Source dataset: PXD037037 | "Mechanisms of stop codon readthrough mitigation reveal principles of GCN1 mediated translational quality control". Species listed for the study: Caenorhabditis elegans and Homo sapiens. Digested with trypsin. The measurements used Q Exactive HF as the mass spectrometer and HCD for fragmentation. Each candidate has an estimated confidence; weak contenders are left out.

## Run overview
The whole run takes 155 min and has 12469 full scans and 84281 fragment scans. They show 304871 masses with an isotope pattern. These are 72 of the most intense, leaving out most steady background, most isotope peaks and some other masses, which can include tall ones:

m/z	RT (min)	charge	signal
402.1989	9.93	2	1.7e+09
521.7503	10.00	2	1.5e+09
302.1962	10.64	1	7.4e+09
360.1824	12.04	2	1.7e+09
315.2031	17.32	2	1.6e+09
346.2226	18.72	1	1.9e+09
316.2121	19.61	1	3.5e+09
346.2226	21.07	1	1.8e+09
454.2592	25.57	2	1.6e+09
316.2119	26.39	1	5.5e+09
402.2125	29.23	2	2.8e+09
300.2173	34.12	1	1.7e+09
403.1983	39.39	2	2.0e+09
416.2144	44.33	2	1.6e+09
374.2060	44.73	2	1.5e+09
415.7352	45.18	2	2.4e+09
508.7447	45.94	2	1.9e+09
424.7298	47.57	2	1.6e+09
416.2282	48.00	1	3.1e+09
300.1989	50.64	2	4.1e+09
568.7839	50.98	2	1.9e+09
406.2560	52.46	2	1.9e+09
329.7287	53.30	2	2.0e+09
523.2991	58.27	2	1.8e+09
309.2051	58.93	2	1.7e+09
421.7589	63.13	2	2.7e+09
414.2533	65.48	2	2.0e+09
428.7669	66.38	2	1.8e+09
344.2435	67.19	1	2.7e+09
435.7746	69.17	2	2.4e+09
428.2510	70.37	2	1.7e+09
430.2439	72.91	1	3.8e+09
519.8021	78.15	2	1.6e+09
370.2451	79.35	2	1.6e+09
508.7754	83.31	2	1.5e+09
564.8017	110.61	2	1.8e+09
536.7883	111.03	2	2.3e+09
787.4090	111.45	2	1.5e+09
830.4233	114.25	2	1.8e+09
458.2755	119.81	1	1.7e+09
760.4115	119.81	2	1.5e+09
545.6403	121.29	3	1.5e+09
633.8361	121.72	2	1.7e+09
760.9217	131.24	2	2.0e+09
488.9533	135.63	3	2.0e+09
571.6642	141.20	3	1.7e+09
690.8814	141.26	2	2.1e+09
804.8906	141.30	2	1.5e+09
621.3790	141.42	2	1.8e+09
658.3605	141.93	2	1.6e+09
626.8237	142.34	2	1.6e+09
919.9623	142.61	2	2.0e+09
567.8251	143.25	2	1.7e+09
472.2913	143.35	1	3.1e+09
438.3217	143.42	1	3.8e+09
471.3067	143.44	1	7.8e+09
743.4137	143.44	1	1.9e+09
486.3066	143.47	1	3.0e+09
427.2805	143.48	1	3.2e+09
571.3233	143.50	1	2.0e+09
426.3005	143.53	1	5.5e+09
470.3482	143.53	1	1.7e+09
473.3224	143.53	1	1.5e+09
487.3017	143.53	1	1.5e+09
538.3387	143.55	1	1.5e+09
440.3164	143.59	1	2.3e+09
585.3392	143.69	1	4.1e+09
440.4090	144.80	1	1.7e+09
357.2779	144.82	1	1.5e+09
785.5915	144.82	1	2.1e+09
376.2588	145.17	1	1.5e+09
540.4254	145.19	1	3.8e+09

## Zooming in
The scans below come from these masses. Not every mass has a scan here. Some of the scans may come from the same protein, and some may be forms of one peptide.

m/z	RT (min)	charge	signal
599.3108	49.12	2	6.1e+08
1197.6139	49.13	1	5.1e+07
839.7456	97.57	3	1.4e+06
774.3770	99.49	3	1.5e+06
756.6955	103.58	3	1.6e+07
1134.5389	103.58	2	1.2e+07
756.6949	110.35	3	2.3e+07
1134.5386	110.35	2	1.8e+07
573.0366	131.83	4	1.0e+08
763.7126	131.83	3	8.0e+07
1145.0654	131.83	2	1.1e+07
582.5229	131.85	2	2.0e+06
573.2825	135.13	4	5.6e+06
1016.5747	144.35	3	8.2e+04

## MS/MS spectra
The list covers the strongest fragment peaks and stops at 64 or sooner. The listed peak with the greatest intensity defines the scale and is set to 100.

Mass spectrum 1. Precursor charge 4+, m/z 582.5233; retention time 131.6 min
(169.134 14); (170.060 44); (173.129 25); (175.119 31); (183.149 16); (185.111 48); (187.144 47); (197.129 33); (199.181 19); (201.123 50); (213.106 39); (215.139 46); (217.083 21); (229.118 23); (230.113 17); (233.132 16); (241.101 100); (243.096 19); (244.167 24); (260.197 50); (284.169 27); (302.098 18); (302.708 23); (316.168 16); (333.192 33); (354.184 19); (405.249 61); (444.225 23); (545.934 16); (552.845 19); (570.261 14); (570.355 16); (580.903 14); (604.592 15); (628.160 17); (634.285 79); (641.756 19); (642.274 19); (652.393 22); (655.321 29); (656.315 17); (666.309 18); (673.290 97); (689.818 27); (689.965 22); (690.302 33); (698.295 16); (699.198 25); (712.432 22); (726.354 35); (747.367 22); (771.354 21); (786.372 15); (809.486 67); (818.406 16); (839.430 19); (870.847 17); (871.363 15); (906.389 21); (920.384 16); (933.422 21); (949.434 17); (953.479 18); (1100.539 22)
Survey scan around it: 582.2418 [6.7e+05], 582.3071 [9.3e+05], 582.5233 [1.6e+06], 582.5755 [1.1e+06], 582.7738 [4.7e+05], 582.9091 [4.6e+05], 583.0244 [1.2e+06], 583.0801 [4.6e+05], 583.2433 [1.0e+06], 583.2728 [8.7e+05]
Explained peaks:
y2 +LK 260.197
y12(2+) 689.818
y13(2+) +Y 771.354
b4 444.225
b6 +ND 673.290
b7 +L 786.372
b8 +Y 949.434
b15(2+) 870.847
b15(3+) 580.903
b16(2+) +V 920.384
b18(3+) +ID 689.965
y5-17 570.355
y16-18(2+) 933.422
b18(3+) 13C 690.302
Likeliest peptide: TREGNDLYHEMIEGGVIDLK with a calcium ion in place of two protons (+37.947 Da); the site is not settled - 0.40
Source protein: ATP synthase subunit beta, mitochondrial (atp-2, P46561), if the peptide is right

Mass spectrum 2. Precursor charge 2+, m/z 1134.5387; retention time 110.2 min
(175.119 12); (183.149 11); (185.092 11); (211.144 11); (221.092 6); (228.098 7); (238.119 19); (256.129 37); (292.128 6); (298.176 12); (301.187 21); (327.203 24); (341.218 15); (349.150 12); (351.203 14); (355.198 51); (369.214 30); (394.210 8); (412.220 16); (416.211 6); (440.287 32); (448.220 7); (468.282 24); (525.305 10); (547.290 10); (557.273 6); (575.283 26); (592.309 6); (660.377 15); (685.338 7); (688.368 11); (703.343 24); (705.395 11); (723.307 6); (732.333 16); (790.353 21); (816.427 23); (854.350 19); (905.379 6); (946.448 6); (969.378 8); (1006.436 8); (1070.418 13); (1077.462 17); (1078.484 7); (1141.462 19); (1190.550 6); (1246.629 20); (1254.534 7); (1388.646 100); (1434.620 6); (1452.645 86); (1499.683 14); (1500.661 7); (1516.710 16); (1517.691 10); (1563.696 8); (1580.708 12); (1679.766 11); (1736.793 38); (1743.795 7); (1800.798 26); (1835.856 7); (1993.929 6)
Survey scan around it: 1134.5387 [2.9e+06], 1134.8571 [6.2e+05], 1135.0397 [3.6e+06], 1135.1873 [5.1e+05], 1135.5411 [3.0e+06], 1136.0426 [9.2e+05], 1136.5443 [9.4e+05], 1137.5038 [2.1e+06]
Explained peaks:
y1 +R 175.119
y6 723.307
y7 +M 854.350
y8 +D 969.378
y9 +T 1070.418
y10 +A 1141.462
y13 +PTL 1452.645
y14 +Q 1580.708
y16 +GY 1800.798
b2 +IP 211.144
b3 +S 298.176
b4 +A 369.214
b5 +V 468.282
b6 +G 525.305
b7 +Y 688.368
b8 +Q 816.427
y7-64 790.353
y8-64 905.379
y10-64 1077.462
y11-64 1190.550
y13-64 1388.646
y14-64 1516.710
y15-64 1679.766
y16-64 1736.793
y17-64 1835.856
y19-64 1993.929
b4-18 351.203
a2 183.149
a4 341.218
a5 440.287
a7 660.377
int. PSA-18 238.119
int. PSA 256.129
int. GYQ 349.150
int. PSAV 355.198
int. PSAVG 412.220
int. VGYQ 448.220
int. PSAVGY 575.283
Likeliest peptide: IPSAVGYQPTLATDMGSM(+15.99)QER - 0.95
Source protein: ATP synthase subunit beta, mitochondrial (atp-2, P46561)

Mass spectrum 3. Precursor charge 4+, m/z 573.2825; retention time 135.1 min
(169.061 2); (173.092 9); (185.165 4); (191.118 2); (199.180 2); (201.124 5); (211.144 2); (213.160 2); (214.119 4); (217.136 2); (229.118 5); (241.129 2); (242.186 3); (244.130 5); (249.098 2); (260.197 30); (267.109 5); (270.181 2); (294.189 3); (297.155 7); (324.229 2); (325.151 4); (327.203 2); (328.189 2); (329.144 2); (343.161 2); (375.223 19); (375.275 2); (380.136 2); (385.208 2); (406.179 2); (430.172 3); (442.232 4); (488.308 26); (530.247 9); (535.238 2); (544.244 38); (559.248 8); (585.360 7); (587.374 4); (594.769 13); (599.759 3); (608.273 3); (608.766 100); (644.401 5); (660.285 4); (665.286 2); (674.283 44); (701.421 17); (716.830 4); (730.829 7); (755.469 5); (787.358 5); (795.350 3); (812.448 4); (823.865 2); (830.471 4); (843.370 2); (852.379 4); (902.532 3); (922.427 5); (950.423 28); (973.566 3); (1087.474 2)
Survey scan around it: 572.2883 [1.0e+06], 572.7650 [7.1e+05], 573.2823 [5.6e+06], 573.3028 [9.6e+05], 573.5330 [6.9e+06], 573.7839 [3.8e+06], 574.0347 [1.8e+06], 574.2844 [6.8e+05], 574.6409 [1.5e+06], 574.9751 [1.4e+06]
Explained peaks:
y2 +LK 260.197
y3 +D 375.223
y4 +I 488.308
y5 +V 587.374
y5(2+) 294.189
y6 +G 644.401
y7 +G 701.421
y8 +E 830.471
b5 559.248
b7 +DL 787.358
b8 +Y 950.423
b9 +H 1087.474
b9(2+) 544.244
b10(2+) +E 608.766
b10(3+) 406.179
b12(2+) +MI 730.829
b13(2+) +E 795.350
b14(2+) +G 823.865
b15(2+) +G 852.379
y2-18 242.186
y8-18 812.448
b2-17 241.129
b9-18(2+) 535.238
b10-18(2+) 599.759
b11-18(2+) 665.286
b15-18(2+) 843.370
a8 922.427
int. VI-28 185.165
int. DL-28 201.124
int. VI 213.160
int. GGV 214.119
int. DL 229.118
int. HE-18 249.098
int. HE 267.109
int. GVI 270.181
int. GGVI 327.203
int. VID 328.189
int. EGGV 343.161
int. GVID 385.208
int. YHE 430.172
Likeliest peptide: TREGN(+0.98)DLYHEMIEGGVIDLK - 0.95
Source protein: ATP synthase subunit beta, mitochondrial (atp-2, P46561)

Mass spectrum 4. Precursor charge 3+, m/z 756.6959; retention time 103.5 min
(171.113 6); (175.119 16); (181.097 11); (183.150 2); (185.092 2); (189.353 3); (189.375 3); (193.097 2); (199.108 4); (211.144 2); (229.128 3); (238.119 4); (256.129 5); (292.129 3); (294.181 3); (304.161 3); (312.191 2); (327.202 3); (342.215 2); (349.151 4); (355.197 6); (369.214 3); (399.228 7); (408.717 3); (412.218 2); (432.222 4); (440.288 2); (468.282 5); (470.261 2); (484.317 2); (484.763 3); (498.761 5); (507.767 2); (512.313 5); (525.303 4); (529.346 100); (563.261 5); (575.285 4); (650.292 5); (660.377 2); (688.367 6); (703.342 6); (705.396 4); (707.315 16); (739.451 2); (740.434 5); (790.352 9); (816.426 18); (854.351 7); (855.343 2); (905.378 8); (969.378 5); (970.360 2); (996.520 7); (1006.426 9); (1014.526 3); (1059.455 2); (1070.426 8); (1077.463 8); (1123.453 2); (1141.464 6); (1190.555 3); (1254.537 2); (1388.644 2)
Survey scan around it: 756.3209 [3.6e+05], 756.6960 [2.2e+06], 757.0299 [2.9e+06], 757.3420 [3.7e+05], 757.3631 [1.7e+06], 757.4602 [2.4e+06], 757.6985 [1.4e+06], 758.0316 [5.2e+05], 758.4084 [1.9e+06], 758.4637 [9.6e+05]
The same neutral mass as scan 2, in a different charge state, but 7 min earlier. A modification may sit on another residue here, which would move the fragments between the two sites. The peaks in common include scan 2's b6, b7, b8, y1, y7, y8, y9 and y10.
Explained peaks:
y1 +R 175.119
y2 +E 304.161
y3 +Q 432.222
y4 +M 563.261
y5 +S 650.292
y6 +G 707.315
y7 +M(+15.99) 854.351
y8 +D 969.378
y9 +T 1070.426
y10 +A 1141.464
y11 +L 1254.537
b2 +IP 211.144
b4 +SA 369.214
b5 +V 468.282
b6 +G 525.303
b7 +Y 688.367
b8 +Q 816.426
b10 +PT 1014.526
y7-64 790.352
y8-64 905.378
y9-64 1006.426
y10-64 1077.463
y10-18 1123.453
y11-64 1190.555
y13-64 1388.644
b10-18 996.520
a2 183.150
a5 440.288
a7 660.377
int. PSA-18 238.119
int. PSA 256.129
int. PTL-18 294.181
int. PTL 312.191
int. GYQ 349.151
int. PSAV 355.197
int. PSAVG 412.218
int. PSAVGY 575.285
Likeliest peptide: IPSAVGYQPTLATDM(+15.99)GSMQER - 0.99
Source protein: ATP synthase subunit beta, mitochondrial (atp-2, P46561)

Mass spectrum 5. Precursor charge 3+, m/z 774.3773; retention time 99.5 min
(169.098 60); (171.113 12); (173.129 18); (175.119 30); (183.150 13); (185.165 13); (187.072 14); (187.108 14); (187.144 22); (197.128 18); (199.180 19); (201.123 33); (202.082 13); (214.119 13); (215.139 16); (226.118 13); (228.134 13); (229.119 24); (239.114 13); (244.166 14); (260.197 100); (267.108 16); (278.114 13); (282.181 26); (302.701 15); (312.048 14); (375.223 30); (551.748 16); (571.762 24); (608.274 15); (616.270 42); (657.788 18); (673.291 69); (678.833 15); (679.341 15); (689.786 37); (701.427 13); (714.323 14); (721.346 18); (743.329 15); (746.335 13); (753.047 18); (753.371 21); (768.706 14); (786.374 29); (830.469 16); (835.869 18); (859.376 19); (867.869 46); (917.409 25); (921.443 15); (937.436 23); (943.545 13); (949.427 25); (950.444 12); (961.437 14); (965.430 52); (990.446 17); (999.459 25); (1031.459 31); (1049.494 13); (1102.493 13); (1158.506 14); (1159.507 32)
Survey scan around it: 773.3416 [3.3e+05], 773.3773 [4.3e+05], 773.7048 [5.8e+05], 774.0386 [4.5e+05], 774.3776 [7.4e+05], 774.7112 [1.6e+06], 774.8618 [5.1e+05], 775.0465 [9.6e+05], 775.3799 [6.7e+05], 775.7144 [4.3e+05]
Relative to scan 3, the neutral mass is about 31.01 Da heavier. Recurring here: scan 3's y2, y3, y7 and y8. Moved by the same mass, divided by the ion's charge: that scan's b12(2+) to 746.335, b15(2+) to 867.869.
Explained peaks:
y2 +LK 260.197
y3 +D 375.223
y7 701.427
y8 +E 830.469
y9 +I 943.545
b6 673.291
b7 +L 786.374
b8 +Y 949.427
b9 +H(+15.99) 1102.493
b9(2+) 551.748
b10(2+) +E 616.270
b11(2+) +M(+15.99) 689.786
b12(2+) +I 746.335
b15(2+) +EGG 867.869
b16(2+) +V 917.409
b18(2+) +ID 1031.459
b17-17(2+) 965.430
a8 921.443
precursor-17(3+) 768.706
int. EG 187.072
int. DL-28 201.123
int. GGV 214.119
int. DL 229.119
Likeliest peptide: TREGNDLYH(+15.99)EM(+15.99)IEGGVIDLK - 0.55
Source protein: ATP synthase subunit beta, mitochondrial (atp-2, P46561), if the peptide is right

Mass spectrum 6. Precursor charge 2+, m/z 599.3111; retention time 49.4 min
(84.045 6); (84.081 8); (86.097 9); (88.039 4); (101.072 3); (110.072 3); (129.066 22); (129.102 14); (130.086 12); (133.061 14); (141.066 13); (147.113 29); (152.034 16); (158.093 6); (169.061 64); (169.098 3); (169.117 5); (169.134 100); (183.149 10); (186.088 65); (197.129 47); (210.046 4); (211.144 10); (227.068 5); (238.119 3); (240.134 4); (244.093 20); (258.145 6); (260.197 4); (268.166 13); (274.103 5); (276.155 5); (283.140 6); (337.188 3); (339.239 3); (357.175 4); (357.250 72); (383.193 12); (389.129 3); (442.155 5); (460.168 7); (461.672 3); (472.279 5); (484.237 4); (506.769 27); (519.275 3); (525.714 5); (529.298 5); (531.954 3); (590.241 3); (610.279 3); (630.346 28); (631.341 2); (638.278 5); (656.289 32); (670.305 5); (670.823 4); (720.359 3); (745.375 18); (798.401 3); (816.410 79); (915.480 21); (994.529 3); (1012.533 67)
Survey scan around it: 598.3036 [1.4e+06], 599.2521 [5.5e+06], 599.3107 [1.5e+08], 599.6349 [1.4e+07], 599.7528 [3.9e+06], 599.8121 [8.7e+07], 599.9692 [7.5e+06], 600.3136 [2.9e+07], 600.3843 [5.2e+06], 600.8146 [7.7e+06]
Explained peaks:
y1 +K 147.113
y2 +I 260.197
y3 +P 357.250
y4 +D 472.279
y5 +G 529.298
y6 +T 630.346
y7 +D 745.375
y8 +A 816.410
y9 +V 915.480
y10 +P 1012.533
y10(2+) 506.769
b2 +GQ 186.088
b3 +P 283.140
y1-18 129.102
y1-17 130.086
y3-18 339.239
y8-18 798.401
y10-18 994.529
b2-17 169.061
a2 158.093
int. PV-28 169.134
int. PI-28 183.149
int. PV 197.129
int. PI 211.144
int. PVA 268.166
int. DTG 274.103
int. PVAD 383.193
int. DTGD 389.129
int. PVADT 484.237
immonium Q-17 84.045
immonium K-17 84.081
immonium L/I 86.097
immonium D 88.039
immonium Q 101.072
Likeliest peptide: GQPVADTGDPIK - 0.99
Source protein: ATP synthase subunit beta, mitochondrial (atp-2, P46561)

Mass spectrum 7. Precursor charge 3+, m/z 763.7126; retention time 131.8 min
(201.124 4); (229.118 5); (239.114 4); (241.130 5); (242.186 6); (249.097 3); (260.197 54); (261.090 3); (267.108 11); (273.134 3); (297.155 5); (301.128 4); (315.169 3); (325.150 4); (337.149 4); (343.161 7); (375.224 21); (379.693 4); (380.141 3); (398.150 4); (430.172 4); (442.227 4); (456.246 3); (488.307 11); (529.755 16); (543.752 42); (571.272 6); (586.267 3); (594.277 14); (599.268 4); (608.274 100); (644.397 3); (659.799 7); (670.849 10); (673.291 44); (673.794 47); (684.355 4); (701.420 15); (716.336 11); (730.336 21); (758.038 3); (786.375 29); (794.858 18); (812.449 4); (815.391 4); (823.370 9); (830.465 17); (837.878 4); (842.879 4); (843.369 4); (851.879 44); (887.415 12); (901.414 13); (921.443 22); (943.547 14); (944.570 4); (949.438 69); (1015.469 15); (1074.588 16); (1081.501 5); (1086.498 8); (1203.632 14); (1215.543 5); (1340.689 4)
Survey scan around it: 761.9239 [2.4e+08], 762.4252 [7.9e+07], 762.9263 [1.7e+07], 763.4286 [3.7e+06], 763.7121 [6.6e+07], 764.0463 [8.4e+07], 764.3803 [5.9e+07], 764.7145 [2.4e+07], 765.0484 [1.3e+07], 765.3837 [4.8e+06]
Relative to scan 3, the neutral mass is about 0.98 Da lighter. The peaks in common include that scan's y2, y3, y4, y6, y7 and y8. Moved by the same mass, divided by the ion's charge: that scan's b7 to 786.375, b8 to 949.438, b9 to 1086.498, b9(2+) to 543.752, b10(2+) to 608.274.
Explained peaks:
y2 +LK 260.197
y3 +D 375.224
y4 +I 488.307
y6 +GV 644.397
y7 +G 701.420
y8 +E 830.465
y9 +I 943.547
y10 +M 1074.588
y11 +E 1203.632
y12 +H 1340.689
y12(2+) 670.849
b6 673.291
b6(2+) 337.149
b7 +L 786.375
b8 +Y 949.438
b9 +H 1086.498
b9(2+) 543.752
b10 +E 1215.543
b10(2+) 608.274
b11(2+) +M 673.794
b12(2+) +I 730.336
b13(2+) +E 794.858
b14(2+) +G 823.370
b15(2+) +G 851.879
b16(2+) +V 901.414
b18(2+) +ID 1015.469
y2-18 242.186
y8-18 812.449
b2-17 241.130
b10-18(2+) 599.268
b15-18(2+) 842.879
b15-17(2+) 843.369
a8 921.443
precursor-17(3+) 758.038
int. DL-28 201.124
int. DL 229.118
int. HE-28 239.114
int. HE-18 249.097
int. EM 261.090
int. HE 267.108
int. YH-28 273.134
int. YH 301.128
int. NDL 343.161
int. HEM-18 380.141
int. HEM 398.150
int. YHE 430.172
Likeliest peptide: TREGNDLYHEMIEGGVIDLK - 0.99
Source protein: ATP synthase subunit beta, mitochondrial (atp-2, P46561)

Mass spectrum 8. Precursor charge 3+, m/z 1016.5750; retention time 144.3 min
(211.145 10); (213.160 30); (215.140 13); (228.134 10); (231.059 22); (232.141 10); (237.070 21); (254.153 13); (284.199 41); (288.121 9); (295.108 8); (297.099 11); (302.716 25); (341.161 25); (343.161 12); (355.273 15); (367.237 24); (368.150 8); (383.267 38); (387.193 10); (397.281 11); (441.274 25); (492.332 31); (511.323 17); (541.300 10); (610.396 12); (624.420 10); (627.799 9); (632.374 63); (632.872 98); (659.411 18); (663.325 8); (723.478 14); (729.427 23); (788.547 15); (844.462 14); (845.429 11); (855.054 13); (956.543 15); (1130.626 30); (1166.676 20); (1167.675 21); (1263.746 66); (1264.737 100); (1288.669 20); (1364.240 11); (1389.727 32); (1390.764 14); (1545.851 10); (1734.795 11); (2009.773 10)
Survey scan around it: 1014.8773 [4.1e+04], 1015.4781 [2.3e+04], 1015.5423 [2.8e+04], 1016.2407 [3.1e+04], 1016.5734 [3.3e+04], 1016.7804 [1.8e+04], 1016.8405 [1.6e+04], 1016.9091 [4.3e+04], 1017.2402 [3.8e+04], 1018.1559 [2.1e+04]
Explained peaks:
y2 +GR 232.141
y7 729.427
y12 1263.746
y12(2+) 632.374
b2 +IV 213.160
b3 +A 284.199
b4 +V 383.267
b8 723.478
a4 355.273
int. GAV 228.134
int. DVQ 343.161
int. LEVV 441.274
y12(2+) 13C 632.872
Likeliest peptide: IVAVIGAVVDVQFDENLPPILNGLEVVGR picked at isotope +2 - 0.70 / IVAVIGAVVDVQFDENLPPILN(+0.98)GLEVVGR picked at isotope +1 - 0.15
The 1 Da shift has two readings: isotope or deamidation.
Source protein: ATP synthase subunit beta, mitochondrial (atp-2, P46561)

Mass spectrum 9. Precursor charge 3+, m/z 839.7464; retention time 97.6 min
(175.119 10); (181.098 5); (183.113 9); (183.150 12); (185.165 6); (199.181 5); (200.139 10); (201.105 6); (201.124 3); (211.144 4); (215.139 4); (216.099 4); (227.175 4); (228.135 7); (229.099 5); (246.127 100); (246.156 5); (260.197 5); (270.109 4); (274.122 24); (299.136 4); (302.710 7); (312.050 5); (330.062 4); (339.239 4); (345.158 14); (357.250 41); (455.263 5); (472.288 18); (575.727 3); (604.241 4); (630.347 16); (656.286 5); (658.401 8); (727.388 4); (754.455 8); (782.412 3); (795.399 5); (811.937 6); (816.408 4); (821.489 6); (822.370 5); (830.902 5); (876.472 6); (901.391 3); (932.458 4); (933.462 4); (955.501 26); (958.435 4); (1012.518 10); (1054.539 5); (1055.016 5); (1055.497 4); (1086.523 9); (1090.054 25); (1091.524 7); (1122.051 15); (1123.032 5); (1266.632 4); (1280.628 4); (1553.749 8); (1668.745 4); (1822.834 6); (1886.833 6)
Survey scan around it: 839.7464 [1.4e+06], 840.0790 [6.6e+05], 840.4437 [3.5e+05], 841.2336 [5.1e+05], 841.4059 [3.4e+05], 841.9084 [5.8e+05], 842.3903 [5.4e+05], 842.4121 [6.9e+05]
Explained peaks:
y2 +IK 260.197
y3 +P 357.250
y6 +TGD 630.347
y8 +AD 816.408
y10 +PV 1012.518
y16(2+) 811.937
y17(2+) +E 876.472
y19(2+) +GT 955.501
y21(2+) +M(+15.99)D 1086.523
y22(2+) +A 1122.051
b2 +C(+57.02)I 274.122
b3 +A 345.158
y3-18 339.239
y21-64(2+) 1054.539
y22-64(2+) 1090.054
a2 246.127
int. PI-28 183.150
int. PI 211.144
int. GDP 270.109
Likeliest peptide: C(+57.02)IAM(+15.99)DGTEGLVRGQPVADTGDPIK picked at isotope +1 - 0.90
Source protein: ATP synthase subunit beta, mitochondrial (atp-2, P46561)

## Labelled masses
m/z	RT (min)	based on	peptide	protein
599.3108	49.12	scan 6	GQPVADTGDPIK	atp-2
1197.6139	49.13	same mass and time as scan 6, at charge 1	GQPVADTGDPIK	atp-2
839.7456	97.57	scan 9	C(+57.02)IAM(+15.99)DGTEGLVRGQPVADTGDPIK picked at isotope +1	atp-2
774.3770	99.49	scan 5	TREGNDLYH(+15.99)EM(+15.99)IEGGVIDLK (uncertain)	atp-2, if the peptide is right
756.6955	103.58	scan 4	IPSAVGYQPTLATDM(+15.99)GSMQER	atp-2
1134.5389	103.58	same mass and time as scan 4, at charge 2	IPSAVGYQPTLATDM(+15.99)GSMQER	atp-2
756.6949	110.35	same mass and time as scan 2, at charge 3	IPSAVGYQPTLATDMGSM(+15.99)QER	atp-2
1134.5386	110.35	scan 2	IPSAVGYQPTLATDMGSM(+15.99)QER	atp-2
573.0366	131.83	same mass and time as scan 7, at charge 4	TREGNDLYHEMIEGGVIDLK	atp-2
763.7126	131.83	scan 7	TREGNDLYHEMIEGGVIDLK	atp-2
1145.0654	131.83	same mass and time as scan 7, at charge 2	TREGNDLYHEMIEGGVIDLK	atp-2
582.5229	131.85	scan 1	TREGNDLYHEMIEGGVIDLK and a calcium ion in place of two protons (+37.947 Da), position not fixed by the fragments (only a guess)	atp-2, if the peptide is right
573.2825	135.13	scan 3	TREGN(+0.98)DLYHEMIEGGVIDLK	atp-2
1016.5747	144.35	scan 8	IVAVIGAVVDVQFDENLPPILNGLEVVGR picked at isotope +2 (uncertain)	atp-2

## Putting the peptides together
- Scans 2, 3, 4, 6, 7, 8 and 9: 5 peptides of ATP synthase subunit beta, mitochondrial (atp-2, P46561). These scans cover residues 72-100, 119-142, 249-268 and 334-354 of its 538 residues. Scans 1 and 5 may belong here too.